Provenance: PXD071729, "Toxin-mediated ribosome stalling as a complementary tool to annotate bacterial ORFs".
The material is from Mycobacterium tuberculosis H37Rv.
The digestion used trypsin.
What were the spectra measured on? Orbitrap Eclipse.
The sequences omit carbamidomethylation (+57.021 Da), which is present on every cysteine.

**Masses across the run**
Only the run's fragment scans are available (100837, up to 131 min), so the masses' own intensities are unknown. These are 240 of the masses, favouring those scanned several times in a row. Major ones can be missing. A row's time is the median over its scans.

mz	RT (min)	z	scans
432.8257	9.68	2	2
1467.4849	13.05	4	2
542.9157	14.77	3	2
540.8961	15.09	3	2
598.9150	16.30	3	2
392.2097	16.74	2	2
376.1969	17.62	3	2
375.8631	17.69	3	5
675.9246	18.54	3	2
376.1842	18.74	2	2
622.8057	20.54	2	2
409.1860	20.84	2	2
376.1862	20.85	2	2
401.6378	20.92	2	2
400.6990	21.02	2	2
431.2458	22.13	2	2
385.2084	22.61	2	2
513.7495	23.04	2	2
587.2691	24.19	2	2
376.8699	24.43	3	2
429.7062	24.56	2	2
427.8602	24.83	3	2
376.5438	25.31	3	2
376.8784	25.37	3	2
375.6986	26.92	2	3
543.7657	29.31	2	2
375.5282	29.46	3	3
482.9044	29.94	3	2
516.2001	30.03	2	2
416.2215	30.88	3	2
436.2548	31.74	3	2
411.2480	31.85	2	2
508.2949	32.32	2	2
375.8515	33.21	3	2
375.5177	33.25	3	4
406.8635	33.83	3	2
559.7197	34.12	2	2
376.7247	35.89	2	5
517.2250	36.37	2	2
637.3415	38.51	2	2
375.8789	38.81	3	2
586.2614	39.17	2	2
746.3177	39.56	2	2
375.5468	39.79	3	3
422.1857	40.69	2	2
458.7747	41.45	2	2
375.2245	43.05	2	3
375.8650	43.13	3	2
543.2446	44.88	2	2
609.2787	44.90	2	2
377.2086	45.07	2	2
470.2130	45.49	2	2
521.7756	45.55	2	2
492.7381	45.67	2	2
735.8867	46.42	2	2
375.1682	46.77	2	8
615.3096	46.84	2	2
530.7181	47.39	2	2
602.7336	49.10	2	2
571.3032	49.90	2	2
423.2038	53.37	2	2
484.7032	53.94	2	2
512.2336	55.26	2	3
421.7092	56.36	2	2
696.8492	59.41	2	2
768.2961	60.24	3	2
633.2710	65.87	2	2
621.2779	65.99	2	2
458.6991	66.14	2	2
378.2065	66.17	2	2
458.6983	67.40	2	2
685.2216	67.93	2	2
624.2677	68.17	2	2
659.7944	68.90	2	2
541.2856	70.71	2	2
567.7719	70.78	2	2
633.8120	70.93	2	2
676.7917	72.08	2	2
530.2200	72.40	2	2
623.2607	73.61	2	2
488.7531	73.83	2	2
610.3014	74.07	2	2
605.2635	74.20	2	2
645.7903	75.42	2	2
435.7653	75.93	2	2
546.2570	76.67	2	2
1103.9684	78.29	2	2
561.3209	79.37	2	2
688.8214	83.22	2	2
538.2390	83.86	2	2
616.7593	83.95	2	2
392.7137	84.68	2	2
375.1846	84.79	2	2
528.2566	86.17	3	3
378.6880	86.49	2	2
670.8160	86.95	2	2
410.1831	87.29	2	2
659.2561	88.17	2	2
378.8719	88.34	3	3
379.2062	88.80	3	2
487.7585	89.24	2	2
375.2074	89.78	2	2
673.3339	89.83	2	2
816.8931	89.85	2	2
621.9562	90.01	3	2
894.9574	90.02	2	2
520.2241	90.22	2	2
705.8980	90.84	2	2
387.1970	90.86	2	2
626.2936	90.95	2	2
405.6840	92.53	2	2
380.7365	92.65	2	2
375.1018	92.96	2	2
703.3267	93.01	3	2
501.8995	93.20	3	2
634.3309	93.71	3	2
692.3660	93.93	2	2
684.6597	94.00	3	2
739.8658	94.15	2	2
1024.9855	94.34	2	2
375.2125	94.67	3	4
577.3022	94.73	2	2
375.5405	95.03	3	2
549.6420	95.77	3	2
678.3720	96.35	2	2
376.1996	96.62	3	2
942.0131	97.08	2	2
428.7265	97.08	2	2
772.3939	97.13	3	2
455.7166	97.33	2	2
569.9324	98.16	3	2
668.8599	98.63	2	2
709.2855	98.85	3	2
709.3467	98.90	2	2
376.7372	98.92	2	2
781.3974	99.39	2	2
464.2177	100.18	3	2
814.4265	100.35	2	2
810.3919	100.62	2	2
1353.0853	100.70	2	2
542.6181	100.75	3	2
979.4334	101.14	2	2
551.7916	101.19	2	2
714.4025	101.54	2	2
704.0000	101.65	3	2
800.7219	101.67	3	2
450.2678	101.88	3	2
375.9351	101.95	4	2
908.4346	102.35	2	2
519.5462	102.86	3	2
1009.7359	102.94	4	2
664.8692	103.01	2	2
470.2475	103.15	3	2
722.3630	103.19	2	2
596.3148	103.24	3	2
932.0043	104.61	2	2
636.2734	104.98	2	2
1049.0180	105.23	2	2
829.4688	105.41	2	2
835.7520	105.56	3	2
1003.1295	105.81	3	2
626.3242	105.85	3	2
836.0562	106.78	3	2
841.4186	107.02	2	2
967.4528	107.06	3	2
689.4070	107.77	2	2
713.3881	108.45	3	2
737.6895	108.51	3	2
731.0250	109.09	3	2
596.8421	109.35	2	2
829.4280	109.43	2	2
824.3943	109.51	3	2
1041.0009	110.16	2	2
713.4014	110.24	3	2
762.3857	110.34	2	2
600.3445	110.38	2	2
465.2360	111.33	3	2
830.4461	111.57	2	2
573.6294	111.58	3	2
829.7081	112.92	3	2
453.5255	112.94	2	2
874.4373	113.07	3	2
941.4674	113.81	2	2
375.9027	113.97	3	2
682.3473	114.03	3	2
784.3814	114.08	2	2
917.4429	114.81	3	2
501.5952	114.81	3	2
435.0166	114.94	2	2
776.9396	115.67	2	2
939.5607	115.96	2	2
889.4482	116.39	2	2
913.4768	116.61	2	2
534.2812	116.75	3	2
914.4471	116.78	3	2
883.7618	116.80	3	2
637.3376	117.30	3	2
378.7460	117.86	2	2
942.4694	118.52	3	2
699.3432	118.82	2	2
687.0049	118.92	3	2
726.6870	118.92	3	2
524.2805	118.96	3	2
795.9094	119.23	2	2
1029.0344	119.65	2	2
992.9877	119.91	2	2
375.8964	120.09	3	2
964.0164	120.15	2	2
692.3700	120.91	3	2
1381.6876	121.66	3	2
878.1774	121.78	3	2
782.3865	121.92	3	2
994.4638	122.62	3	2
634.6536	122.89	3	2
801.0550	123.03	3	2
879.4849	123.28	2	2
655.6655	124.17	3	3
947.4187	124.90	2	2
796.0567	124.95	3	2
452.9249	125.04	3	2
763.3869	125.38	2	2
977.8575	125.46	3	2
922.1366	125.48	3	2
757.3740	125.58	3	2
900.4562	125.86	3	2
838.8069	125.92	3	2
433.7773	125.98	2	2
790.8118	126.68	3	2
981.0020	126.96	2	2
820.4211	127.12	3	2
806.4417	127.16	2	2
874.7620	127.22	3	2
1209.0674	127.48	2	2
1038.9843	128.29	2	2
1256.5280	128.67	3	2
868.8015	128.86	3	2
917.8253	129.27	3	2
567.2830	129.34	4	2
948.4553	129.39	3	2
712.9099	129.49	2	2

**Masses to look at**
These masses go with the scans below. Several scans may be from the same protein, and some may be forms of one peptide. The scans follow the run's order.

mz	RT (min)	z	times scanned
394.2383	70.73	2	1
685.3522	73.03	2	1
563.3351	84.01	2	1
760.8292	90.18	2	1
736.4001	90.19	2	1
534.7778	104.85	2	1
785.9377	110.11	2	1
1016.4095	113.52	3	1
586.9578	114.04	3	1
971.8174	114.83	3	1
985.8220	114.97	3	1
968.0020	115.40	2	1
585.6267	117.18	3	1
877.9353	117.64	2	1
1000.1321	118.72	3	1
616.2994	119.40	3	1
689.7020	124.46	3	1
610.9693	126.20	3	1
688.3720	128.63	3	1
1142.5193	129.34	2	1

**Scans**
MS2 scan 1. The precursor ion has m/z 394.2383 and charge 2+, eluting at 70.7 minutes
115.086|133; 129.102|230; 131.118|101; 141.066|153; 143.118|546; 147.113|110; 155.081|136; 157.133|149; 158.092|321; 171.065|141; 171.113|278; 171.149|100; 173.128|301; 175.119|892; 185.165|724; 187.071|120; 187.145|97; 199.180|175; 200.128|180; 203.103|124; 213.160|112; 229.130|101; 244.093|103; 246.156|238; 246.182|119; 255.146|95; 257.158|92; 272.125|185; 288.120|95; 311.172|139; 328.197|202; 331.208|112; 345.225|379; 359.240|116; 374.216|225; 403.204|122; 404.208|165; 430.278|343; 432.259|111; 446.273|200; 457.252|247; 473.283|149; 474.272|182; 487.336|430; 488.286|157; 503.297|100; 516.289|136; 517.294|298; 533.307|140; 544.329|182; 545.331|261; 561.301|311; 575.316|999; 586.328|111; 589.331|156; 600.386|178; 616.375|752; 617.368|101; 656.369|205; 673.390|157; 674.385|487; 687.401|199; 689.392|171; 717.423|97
Assignments:
158.092 y1-NH3
175.119 y1
185.165 a2
213.160 b2
288.120 int. TEG
328.197 y3-NH3
345.225 y3
474.272 y4
575.316 y5
656.369 y6-H2O
674.385 y6
Best match: LVTEGIR
Probability: 0.70
Runners-up: ILDTVAR (0.20)

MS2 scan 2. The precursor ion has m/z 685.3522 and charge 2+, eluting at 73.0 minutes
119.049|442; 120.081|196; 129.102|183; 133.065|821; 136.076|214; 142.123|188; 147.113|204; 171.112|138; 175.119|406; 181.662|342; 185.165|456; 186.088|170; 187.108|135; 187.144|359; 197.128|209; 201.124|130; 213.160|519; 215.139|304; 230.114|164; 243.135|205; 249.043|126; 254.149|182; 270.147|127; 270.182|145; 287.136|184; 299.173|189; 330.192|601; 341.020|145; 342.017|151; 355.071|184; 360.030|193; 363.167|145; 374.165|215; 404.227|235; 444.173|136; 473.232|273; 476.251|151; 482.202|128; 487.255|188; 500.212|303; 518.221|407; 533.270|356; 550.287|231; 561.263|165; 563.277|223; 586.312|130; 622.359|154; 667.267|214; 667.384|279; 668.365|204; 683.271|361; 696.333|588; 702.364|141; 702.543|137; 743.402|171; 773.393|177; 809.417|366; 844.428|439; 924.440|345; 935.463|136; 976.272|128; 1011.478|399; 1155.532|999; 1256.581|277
Assignments: no assignments
Best match: no peptide assigned
Seems to contain ions of: LTGSSDLYEATGR, charge 2, m/z 685.33; its peaks: y1 175.119, b2 215.139, y4 404.227, y5 533.270, y6 696.333, y7 809.417, y8 924.440, y9 1011.478, y11 1155.532, y12 1256.581

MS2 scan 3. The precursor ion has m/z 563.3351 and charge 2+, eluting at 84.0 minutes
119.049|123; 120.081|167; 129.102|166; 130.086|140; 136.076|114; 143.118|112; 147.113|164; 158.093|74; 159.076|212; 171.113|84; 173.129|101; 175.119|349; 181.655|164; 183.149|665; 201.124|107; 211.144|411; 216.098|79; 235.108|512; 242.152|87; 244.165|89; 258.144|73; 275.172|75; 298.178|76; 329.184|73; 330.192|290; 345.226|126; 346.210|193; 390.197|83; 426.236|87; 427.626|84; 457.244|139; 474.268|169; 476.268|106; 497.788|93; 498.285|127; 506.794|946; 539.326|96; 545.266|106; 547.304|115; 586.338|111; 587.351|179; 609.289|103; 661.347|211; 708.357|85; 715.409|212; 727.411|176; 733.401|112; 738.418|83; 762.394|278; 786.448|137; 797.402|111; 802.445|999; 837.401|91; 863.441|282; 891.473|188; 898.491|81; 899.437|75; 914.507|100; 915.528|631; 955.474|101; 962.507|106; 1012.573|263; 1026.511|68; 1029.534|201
Assignments:
129.102 y1-H2O
130.086 y1-NH3
147.113 y1
173.129 int. LS-CO
183.149 a2
201.124 int. LS
211.144 b2
216.098 int. SQ
242.152 int. QL
258.144 y2-NH3
275.172 y2
298.178 int. PLS
329.184 y3-NH3
346.210 y3
426.236 int. PLSQ
457.244 y4-NH3
474.268 y4
497.788 y9-H2O++
498.285 y9-NH3++
506.794 y9++
539.326 b5
587.351 y5
715.409 y6
802.445 y7
898.491 y8-NH3
915.528 y8
1012.573 y9
Best match: IPLSQLQAQK
Probability: 0.99

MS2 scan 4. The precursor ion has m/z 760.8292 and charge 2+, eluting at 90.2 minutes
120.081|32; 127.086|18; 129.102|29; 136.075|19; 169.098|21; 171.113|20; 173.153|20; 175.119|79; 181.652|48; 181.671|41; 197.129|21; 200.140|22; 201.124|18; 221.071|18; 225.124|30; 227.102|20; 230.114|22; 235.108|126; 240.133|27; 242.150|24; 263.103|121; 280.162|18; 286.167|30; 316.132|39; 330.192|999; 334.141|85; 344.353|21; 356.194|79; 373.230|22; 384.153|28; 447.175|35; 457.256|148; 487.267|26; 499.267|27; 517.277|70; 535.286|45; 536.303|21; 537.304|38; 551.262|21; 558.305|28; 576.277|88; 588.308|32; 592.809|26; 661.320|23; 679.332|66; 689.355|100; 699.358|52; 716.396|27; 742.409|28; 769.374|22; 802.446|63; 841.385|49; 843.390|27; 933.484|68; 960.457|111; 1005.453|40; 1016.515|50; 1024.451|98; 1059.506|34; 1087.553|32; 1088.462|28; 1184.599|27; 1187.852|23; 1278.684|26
Assignments:
120.081 immonium F
175.119 y1
235.108 a2
263.103 b2
316.132 b3-H2O
334.141 b3
487.267 y4-CH4SO
551.262 y4
558.305 y5-CH4SO
769.374 y6
1024.451 y9-CH4SO
1088.462 y9
Best match: DFAVGDM(+15.99)FATQM(+15.99)R
Probability: 0.90

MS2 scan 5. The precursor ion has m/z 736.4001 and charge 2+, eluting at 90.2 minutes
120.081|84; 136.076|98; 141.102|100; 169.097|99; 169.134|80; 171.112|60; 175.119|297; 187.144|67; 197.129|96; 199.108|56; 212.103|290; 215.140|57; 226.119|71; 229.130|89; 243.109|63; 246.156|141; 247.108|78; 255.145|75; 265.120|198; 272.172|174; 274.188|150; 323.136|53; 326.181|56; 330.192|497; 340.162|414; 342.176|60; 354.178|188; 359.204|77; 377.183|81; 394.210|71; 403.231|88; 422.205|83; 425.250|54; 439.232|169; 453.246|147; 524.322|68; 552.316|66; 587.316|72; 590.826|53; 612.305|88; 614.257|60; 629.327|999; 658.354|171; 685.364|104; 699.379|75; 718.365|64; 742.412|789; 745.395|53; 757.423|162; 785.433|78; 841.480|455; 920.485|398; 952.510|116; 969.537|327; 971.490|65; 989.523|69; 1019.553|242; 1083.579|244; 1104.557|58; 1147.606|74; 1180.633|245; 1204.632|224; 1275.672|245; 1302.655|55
Assignments:
136.076 immonium Y
169.134 a2
175.119 y1
197.129 b2
226.119 int. PAG
255.145 y2-NH3
272.172 y2
342.176 y3-NH3
354.178 int. PAGQ
359.204 y3
425.250 a5
453.246 b5
524.322 a6
552.316 b6
587.316 y5
629.327 y12-H2O++
658.354 y6
757.423 y7
920.485 y8
1019.553 y9
1147.606 y10
1204.632 y11
1275.672 y12
Best match: VPAGQVYVAVESPR
Probability: 0.99
Likely also present: EYPNQVLPEEVR, charge 2, m/z 736.87; its peaks: y2 274.188, y3 403.231, y6 742.412, y7 841.480, y8 969.537, y9 1083.579, y10 1180.633

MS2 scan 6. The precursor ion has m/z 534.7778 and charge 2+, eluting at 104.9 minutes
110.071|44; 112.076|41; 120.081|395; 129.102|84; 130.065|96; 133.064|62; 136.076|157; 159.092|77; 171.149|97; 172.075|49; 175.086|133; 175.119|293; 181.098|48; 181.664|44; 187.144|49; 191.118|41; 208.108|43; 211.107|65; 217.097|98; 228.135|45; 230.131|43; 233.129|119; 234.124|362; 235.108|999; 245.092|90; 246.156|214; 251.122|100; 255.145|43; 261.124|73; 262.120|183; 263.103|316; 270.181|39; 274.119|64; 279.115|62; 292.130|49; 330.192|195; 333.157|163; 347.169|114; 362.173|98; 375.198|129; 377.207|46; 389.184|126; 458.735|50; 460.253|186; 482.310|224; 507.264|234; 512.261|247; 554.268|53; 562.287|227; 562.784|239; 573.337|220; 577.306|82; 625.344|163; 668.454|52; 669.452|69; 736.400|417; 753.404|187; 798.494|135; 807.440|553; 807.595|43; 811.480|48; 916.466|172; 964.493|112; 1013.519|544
Assignments:
120.081 immonium F
136.076 immonium Y
175.119 y1
234.124 a2
245.092 b2-NH3
262.120 b2
333.157 b3
347.169 y3
460.253 y4
573.337 y5
736.400 y6
807.440 y7
Best match: NFAYLIGDR
Probability: 0.99
Likely also present: DFVVQPYQIHEAR, charge 3, m/z 534.61; its peaks: y2 246.156, b2 263.103, b3 362.173, y3 375.198, y4 512.261, y5 625.344, y6 753.404, y7 916.466, y8 1013.519

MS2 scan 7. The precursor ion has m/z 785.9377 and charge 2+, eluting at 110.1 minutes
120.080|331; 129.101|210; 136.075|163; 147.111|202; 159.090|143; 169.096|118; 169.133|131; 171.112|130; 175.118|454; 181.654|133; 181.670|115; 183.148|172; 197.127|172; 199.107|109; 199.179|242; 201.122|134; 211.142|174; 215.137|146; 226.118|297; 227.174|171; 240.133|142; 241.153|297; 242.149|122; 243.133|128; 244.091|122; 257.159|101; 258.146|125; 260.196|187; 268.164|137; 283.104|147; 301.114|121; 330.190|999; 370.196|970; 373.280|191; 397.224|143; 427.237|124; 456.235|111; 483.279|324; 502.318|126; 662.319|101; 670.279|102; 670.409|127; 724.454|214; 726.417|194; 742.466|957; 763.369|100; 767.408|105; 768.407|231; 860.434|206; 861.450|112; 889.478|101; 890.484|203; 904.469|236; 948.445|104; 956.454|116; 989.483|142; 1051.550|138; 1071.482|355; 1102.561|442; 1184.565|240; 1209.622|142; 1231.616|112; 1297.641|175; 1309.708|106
Assignments:
175.118 y1
199.179 a2
227.174 b2
860.434 y8
989.483 y9
1102.561 y10
1231.616 y11
Best match: LILEIEGETVVEAR
Probability: 0.90

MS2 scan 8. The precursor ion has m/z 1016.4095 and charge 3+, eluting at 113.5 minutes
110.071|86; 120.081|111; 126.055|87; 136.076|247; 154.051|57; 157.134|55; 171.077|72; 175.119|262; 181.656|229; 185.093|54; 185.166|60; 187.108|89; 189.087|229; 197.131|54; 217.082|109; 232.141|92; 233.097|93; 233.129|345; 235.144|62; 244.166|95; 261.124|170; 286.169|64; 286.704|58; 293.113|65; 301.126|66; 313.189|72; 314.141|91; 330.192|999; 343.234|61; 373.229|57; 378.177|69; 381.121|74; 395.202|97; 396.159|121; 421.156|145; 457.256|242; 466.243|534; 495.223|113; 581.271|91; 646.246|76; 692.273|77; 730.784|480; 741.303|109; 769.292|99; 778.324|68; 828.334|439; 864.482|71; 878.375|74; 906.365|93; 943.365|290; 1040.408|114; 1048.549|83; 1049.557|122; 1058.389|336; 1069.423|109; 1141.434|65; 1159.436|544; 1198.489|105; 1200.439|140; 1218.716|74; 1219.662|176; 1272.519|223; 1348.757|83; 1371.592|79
Assignments:
110.071 immonium H
120.081 immonium F
136.076 immonium Y
175.119 y1
189.087 a2
217.082 b2
232.141 y2
233.129 int. PY-CO
261.124 int. PY
293.113 int. YE
314.141 b3
378.177 y3-NH3
395.202 y3
421.156 int. PYC
466.243 y4
581.271 y5
741.303 y6
828.334 y7
943.365 y8
1058.389 y9
1141.434 y10-H2O
1159.436 y10
1272.519 y11
1371.592 y12
Best match: SEPYCGYQHYEFDVITDDSCDAYGR
Probability: 0.99

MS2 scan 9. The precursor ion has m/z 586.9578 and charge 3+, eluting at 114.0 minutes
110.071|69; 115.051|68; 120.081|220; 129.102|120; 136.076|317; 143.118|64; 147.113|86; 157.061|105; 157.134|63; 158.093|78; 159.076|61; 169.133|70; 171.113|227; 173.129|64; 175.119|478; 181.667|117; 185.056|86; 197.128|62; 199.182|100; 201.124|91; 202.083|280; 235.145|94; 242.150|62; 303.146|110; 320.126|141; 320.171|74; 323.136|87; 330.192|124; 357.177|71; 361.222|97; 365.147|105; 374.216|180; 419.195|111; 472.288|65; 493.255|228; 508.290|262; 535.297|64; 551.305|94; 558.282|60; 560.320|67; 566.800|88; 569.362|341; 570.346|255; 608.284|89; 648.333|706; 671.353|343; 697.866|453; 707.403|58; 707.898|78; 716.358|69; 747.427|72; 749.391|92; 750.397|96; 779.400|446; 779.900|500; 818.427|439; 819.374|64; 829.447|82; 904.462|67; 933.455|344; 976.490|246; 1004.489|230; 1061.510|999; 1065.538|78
Assignments:
136.076 immonium Y
158.093 y1-NH3
175.119 y1
185.056 b2-NH3
202.083 b2
357.177 int. LDQ
365.147 b3
493.255 y3
558.282 y9-NH3++
566.800 y9++
608.284 y4
648.333 y10++
697.866 y11++
779.400 y12++
779.900 y12++ isotope
933.455 b8-H2O
976.490 y8
Best match: SNYVYRPASLDQW(+3.99)R
Probability: 0.90

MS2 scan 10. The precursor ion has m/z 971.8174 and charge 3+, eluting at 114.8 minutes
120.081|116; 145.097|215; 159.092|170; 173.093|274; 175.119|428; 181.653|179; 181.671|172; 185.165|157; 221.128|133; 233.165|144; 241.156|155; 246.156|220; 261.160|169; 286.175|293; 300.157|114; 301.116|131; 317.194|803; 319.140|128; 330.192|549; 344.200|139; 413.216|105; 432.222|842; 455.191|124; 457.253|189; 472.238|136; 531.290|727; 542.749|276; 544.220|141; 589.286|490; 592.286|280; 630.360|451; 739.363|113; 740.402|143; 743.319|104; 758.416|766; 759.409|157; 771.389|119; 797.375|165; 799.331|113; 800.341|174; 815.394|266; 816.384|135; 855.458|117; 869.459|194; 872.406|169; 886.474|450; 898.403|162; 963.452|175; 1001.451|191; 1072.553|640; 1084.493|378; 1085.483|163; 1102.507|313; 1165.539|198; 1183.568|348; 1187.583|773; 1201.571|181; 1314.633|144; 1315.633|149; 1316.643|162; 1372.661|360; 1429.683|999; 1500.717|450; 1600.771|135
Assignments:
145.097 a2
159.092 immonium W
173.093 b2
175.119 y1
246.156 y2
286.175 b3
300.157 int. IAD
301.116 int. GQD
317.194 y3
432.222 y4
472.238 b5
531.290 y5
630.360 y6
740.402 y7-H2O
758.416 y7
797.375 b10-H2O
815.394 b10
869.459 y8-NH3
872.406 b11
886.474 y8
1001.451 b12
1072.553 y9
1084.493 b13-H2O
1102.507 b13
1183.568 b14-H2O
1187.583 y10
1201.571 b14
1315.633 y11
1316.643 y11 isotope
1372.661 y12
1429.683 y13
1500.717 y14
Best match: TAIADSAGGAGETVLVAGGQDWQQVVDAAR
Probability: 0.99

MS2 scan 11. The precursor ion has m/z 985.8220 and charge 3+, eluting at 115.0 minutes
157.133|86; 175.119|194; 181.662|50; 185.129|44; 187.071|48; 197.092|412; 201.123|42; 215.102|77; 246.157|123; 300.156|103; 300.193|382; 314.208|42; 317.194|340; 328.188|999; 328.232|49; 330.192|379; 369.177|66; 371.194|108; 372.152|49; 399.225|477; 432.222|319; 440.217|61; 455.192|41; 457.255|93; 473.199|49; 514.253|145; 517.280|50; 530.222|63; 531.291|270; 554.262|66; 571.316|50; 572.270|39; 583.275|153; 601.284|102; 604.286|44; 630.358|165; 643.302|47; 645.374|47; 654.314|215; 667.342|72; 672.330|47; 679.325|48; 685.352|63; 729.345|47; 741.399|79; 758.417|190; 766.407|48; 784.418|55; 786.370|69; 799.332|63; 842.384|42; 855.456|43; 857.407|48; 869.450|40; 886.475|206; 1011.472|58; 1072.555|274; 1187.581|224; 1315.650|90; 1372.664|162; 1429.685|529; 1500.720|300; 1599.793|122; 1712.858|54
Against scan 10, this peptide measures about 42.01 Da heavier. The peaks in common include scan 10's y7, y8, y9, y10, y11, y12, y13 and y14. Shifted by that mass: that scan's b2 to 215.102, b3 to 328.188, b5 to 514.253, b10 to 857.407.
Assignments:
157.133 int. AI-CO
175.119 y1
185.129 int. AI
187.071 int. AD
197.092 b2-H2O
201.123 int. TV
215.102 b2
246.157 y2
300.156 int. IAD
300.193 a3
314.208 int. TVL
317.194 y3
328.188 b3
371.194 int. AIAD
399.225 b4
432.222 y4
514.253 b5
531.291 y5
583.275 b6-H2O
601.284 b6
630.358 y6
654.314 b7-H2O
729.345 b8
758.417 y7
786.370 b9
857.407 b10
869.450 y8-NH3
886.475 y8
1072.555 y9
1187.581 y10
1315.650 y11
1372.664 y12
1429.685 y13
1500.720 y14
1599.793 y15
Best match: (+42.01)-TAIADSAGGAGETVLVAGGQDWQQVVDAAR
Probability: 0.99

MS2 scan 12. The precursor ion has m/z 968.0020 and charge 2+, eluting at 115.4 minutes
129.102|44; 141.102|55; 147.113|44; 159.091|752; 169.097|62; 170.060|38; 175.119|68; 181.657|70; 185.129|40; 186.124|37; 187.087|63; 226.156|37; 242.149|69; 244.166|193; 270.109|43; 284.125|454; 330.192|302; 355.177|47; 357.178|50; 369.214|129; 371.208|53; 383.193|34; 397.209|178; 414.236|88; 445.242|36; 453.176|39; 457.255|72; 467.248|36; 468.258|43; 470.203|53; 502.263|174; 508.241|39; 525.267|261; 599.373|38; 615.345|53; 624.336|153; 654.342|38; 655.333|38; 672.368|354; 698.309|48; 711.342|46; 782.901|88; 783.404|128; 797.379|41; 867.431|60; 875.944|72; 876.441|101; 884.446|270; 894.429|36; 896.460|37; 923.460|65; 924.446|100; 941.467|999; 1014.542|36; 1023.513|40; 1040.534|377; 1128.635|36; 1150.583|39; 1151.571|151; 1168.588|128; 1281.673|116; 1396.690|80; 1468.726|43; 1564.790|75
Assignments:
129.102 y1-H2O
141.102 int. PA-CO
147.113 y1
159.091 immonium W
169.097 int. PA
185.129 b2
226.156 y2-H2O
242.149 int. LQ
244.166 y2
270.109 int. GPD
284.125 int. PAD
355.177 int. AWP
357.178 int. DLQ
371.208 b3
383.193 int. PDGL
397.209 int. PADL
445.242 y4
468.258 b4
470.203 int. WPAD
502.263 y5
525.267 int. PADLQ
615.345 y6
624.336 int. PADLQV
655.333 y7-NH3
672.368 y7
782.901 y16++
783.404 y16++ isotope
867.431 y9-NH3
875.944 y17++
876.441 y17++ isotope
884.446 y9
923.460 y10-H2O
924.446 y10-NH3
941.467 y10
1023.513 y11-NH3
1040.534 y11
1150.583 y12-H2O
1151.571 y12-NH3
1168.588 y12
1281.673 y13
1396.690 y14
1564.790 y16
Best match: LAWPADLQVGPDGLGNSPK
Probability: 0.99

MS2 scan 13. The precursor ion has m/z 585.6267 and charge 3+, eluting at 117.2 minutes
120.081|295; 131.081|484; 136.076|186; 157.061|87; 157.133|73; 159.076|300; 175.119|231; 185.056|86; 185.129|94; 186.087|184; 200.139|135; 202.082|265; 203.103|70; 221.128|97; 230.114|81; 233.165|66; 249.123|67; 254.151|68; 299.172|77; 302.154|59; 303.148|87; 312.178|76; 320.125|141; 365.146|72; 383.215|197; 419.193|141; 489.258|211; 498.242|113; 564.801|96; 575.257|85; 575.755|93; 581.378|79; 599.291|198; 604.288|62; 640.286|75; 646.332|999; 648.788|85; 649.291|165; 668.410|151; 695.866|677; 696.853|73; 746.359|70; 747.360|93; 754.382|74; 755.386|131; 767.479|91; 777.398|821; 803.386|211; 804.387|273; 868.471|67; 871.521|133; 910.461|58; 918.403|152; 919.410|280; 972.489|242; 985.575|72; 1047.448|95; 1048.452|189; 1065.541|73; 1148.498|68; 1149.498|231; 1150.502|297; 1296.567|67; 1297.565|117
Against scan 9, the neutral mass is about 3.99 Da lighter. Shared peaks include scan 9's b2, b3 and y1. Moved by the same mass, divided by the ion's charge: that scan's y3 to 489.258, y4 to 604.288, y8 to 972.489, y9++ to 564.801, y10++ to 646.332.
Assignments:
136.076 immonium Y
175.119 y1
185.056 b2-NH3
202.082 b2
365.146 b3
489.258 y3
564.801 y9++
604.288 y4
646.332 y10++
695.866 y11++
777.398 y12++
972.489 y8
Best match: SNYVYRPASLDQWR
Probability: 0.99
Likely also present: SAANLFTEDGFTDAHR, charge 3, m/z 584.61; its peaks: b2 159.076, b3 230.114, y2 312.178, y3 383.215, y4 498.242, y5 599.291, y6 746.359, y7 803.386, y8 918.403, y9 1047.448, y10 1148.498

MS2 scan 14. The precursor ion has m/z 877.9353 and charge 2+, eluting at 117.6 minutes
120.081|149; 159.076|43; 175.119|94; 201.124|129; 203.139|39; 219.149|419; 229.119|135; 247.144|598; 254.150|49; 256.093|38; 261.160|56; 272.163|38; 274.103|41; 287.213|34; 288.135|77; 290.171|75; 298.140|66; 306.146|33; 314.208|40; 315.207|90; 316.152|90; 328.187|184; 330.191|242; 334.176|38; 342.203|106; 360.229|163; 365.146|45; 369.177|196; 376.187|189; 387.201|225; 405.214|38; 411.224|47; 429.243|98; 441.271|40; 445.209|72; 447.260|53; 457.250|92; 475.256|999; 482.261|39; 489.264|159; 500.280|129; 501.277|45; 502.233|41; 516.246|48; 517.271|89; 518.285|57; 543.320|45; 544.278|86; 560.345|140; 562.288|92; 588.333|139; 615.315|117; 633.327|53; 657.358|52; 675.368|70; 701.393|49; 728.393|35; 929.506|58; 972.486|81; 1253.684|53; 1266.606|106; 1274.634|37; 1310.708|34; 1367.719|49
Same neutral mass as scan 13, in a different charge state and at about the same time. Recurring here: scan 13's b3, y1, y3 and y8.
Assignments:
175.119 y1
365.146 b3
489.264 y3
972.486 y8
1266.606 b11
1274.634 y10-NH3
Best match: SNYVYRPASLDQWR
Probability: 0.90

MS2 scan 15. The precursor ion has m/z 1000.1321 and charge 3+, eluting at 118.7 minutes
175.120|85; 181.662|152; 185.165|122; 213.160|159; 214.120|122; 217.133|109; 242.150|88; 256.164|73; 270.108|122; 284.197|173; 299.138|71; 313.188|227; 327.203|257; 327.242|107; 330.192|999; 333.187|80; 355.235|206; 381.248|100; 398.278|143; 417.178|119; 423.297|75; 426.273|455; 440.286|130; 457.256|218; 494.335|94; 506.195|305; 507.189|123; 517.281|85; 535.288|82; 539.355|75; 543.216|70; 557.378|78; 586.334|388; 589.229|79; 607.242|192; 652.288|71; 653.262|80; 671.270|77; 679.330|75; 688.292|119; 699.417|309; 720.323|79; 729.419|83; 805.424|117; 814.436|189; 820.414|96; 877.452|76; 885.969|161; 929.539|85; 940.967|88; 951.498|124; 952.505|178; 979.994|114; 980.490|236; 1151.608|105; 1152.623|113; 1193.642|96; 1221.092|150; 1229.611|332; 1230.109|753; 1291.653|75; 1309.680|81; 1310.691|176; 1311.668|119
Assignments:
270.108 b3
417.178 b4
506.195 y5
589.229 b6
607.242 y6
720.323 y7
979.994 y18++
980.490 y18++ isotope
Best match: DGPFGDYSQAPPELRPDPTHVITPDGSM with an M+2 precursor
Probability: 0.90

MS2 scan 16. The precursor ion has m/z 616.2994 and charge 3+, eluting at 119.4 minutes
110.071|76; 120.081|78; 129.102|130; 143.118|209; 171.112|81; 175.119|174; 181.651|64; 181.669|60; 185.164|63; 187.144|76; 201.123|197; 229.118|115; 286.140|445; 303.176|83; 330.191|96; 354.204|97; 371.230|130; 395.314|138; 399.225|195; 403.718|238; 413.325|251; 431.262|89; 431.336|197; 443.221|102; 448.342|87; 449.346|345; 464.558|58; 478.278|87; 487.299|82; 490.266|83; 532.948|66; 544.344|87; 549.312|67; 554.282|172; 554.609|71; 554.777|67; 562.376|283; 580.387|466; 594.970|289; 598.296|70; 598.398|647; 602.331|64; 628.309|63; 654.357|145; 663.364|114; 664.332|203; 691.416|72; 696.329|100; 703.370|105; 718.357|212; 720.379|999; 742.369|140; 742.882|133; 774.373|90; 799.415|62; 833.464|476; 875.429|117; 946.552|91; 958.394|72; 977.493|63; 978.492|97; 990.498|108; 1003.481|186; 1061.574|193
Assignments:
110.071 immonium H
175.119 y1
403.718 y7++
554.282 y10++
594.970 precursor-CH4SO+++
664.332 y12-CH4SO++
696.329 y12++
742.369 y14-CH4SO++
774.373 y14++
Best match: GELGVHM(+15.99)VSDGGTRPYR
Probability: 0.90
Likely also present: GIDLLGNAGFVR, charge 2, m/z 616.34; its peaks: b2 171.112, b3 286.140, b4 399.225, y4 478.278, y5 549.312, y7 720.379, y8 833.464, y9 946.552, y10 1061.574

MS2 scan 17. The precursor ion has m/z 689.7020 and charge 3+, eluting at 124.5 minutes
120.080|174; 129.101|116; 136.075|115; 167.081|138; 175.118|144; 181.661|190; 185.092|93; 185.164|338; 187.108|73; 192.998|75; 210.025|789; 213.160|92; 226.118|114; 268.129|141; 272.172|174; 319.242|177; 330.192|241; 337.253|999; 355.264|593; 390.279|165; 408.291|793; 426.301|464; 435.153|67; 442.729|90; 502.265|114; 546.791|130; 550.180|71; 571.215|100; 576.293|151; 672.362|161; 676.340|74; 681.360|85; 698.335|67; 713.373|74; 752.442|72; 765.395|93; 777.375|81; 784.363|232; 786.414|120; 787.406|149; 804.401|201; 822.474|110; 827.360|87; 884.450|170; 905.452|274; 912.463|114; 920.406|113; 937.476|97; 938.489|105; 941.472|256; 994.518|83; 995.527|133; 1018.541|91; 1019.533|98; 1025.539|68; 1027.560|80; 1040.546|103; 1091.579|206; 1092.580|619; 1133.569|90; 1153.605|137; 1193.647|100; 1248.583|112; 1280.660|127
Assignments:
129.101 y1-H2O
442.729 y9++
502.265 y5
576.293 y12-NH3++
672.362 y7
786.414 b7
787.406 y8
884.450 y9
912.463 b18++
941.472 y10
1027.560 b9
1040.546 y11
Best match: KLAW(+3.99)PADLQVGPDGLGNSPK
Probability: 0.30
Runners-up: another sequence or form (0.70)

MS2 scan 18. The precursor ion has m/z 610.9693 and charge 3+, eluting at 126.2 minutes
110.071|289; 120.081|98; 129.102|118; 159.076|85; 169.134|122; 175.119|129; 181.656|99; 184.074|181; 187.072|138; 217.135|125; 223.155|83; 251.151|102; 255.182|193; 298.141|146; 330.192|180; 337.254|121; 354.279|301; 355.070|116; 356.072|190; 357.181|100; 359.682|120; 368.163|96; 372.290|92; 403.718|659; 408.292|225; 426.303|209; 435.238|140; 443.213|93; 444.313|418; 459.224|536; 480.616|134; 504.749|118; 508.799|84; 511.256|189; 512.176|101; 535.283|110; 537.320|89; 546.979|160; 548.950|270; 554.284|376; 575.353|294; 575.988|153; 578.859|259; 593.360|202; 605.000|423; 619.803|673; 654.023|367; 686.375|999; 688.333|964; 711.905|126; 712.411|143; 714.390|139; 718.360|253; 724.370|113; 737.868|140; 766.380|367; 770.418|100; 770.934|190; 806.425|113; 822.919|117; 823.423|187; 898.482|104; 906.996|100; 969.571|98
Against scan 16, the neutral mass is about 15.99 Da lighter. Recurring here: scan 16's y1, y7++ and y10++. Moved by the same mass, divided by the ion's charge: that scan's y12++ to 688.333, y14++ to 766.380.
Assignments:
110.071 immonium H
159.076 a2
175.119 y1
187.072 b2
357.181 b4
403.718 y7++
435.238 y3
504.749 y9++
511.256 y14+++
548.950 y15+++
554.284 y10++
619.803 y11++
688.333 y12++
737.868 y13++
766.380 y14++
806.425 y7
822.919 y15++
823.423 b8
Best match: GELGVHMVSDGGTRPYR
Probability: 0.99

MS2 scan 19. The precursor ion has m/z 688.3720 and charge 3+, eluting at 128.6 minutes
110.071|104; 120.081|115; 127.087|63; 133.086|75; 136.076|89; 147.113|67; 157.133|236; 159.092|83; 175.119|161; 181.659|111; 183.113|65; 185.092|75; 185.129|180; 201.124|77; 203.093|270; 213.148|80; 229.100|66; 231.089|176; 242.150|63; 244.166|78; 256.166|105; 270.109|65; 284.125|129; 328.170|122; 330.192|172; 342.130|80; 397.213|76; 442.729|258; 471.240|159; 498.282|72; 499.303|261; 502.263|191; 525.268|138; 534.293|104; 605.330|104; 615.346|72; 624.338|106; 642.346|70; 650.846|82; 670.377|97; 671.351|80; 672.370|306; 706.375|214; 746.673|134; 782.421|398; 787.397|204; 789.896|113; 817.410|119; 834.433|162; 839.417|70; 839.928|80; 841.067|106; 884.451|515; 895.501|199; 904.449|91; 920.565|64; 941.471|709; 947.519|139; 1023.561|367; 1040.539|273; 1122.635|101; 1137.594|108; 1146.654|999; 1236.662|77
Relative to scan 12, the neutral mass is about 128.10 Da heavier. Shared peaks include scan 12's y1, y2, y5, y6, y7, y9, y10 and y11. Moved by the same mass: scan 12's b3 to 499.303 (b4 here).
Assignments:
147.113 y1
157.133 int. LA-CO
159.092 immonium W
185.092 int. SP
185.129 int. LA
242.150 int. LQ
244.166 y2
270.109 int. GPD
284.125 int. PAD
442.729 y9++
471.240 y10++
499.303 b4
502.263 y5
525.268 int. PADLQ
615.346 y6
624.338 int. PADLQV
672.370 y7
782.421 b7
787.397 y8
884.451 y9
895.501 b8
941.471 y10
1023.561 b9
1040.539 y11
1122.635 b10
Best match: KLAWPADLQVGPDGLGNSPK
Probability: 0.99

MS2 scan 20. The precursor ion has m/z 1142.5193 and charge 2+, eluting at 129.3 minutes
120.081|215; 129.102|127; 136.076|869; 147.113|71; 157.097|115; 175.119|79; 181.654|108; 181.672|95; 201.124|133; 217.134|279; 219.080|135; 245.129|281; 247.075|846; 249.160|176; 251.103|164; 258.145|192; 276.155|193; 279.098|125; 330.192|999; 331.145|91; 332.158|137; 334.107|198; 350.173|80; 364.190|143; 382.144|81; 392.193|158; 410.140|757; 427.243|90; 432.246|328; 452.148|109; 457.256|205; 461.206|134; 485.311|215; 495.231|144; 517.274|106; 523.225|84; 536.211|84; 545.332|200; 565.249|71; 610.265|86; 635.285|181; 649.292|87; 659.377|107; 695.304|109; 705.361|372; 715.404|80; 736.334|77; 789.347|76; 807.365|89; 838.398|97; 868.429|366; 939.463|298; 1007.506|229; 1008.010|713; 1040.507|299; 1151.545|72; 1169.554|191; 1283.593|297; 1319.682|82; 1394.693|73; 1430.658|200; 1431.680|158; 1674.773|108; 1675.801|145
Assignments:
120.081 immonium F
129.102 y1-H2O
136.076 immonium Y
147.113 y1
157.097 int. GV
201.124 int. LS
217.134 int. PF-CO
219.080 a2
245.129 int. PF
247.075 b2
251.103 int. DY-CO
258.145 y2-H2O
276.155 y2
279.098 int. DY
331.145 int. CLG
332.158 int. SPF
364.190 int. YLS
382.144 a3
410.140 b3
432.246 y4
495.231 a4
523.225 b4
545.332 y5
610.265 b5
635.285 int. PFFNE
705.361 y6
736.334 int. PFFNET
868.429 y7
939.463 y8
1040.507 y9
1151.545 y10-H2O
1169.554 y10
1283.593 y11
1430.658 y12
1674.773 y14
Best match: MDYLSPFFNETAYCLGVEK
Probability: 0.99

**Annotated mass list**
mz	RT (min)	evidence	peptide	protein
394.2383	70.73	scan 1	LVTEGIR (uncertain)	nuoD, if the peptide is right
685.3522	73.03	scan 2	no label	-
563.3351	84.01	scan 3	IPLSQLQAQK	echA2
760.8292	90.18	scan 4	DFAVGDM(+15.99)FATQM(+15.99)R	Possible glyoxalase II (Hydroxyacylglutathione hydrolase) (GLX II) (I6Y4A5)
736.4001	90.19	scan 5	VPAGQVYVAVESPR	nuoD
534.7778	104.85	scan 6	NFAYLIGDR	Possible glyoxalase II (Hydroxyacylglutathione hydrolase) (GLX II) (I6Y4A5)
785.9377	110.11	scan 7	LILEIEGETVVEAR	nuoD
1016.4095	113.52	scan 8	SEPYCGYQHYEFDVITDDSCDAYGR	nuoD
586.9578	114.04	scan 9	SNYVYRPASLDQW(+3.99)R	Possible glyoxalase II (Hydroxyacylglutathione hydrolase) (GLX II) (I6Y4A5)
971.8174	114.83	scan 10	TAIADSAGGAGETVLVAGGQDWQQVVDAAR	nuoD
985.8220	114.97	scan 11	(+42.01)-TAIADSAGGAGETVLVAGGQDWQQVVDAAR	nuoD
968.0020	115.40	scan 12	LAWPADLQVGPDGLGNSPK	nuoD
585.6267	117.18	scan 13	SNYVYRPASLDQWR	Possible glyoxalase II (Hydroxyacylglutathione hydrolase) (GLX II) (I6Y4A5)
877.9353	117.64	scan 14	SNYVYRPASLDQWR	Possible glyoxalase II (Hydroxyacylglutathione hydrolase) (GLX II) (I6Y4A5)
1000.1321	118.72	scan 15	DGPFGDYSQAPPELRPDPTHVITPDGSM with an M+2 precursor	echA2
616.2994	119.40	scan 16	GELGVHM(+15.99)VSDGGTRPYR	nuoD
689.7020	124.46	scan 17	KLAW(+3.99)PADLQVGPDGLGNSPK (only a guess)	nuoD, if the peptide is right
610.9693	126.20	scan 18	GELGVHMVSDGGTRPYR	nuoD
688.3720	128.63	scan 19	KLAWPADLQVGPDGLGNSPK	nuoD
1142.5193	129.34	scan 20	MDYLSPFFNETAYCLGVEK	nuoD

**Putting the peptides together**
- Scans 3 and 15: 2 peptides of Enoyl-CoA hydratase EchA2 (Enoyl hydrase) (Unsaturated acyl-CoA hydratase) (Crotonase) (echA2, O07179). These scans cover residues 216-225 and 277-304 of its 304 residues.
- Scans 4, 6, 9, 13 and 14: 3 peptides of Possible glyoxalase II (Hydroxyacylglutathione hydrolase) (GLX II) (Rv0634c, I6Y4A5). These scans cover residues 16-37 and 219-232 of its 237 residues.
- Scans 5, 7, 8, 10, 11, 12, 16, 18, 19 and 20: 8 peptides of NADH-quinone oxidoreductase subunit D (nuoD, P9WJH5). These scans cover residues 2-31, 56-69, 98-116, 266-290, 323-342 and 368-398 of its 440 residues. Scans 1 and 17 may belong here too.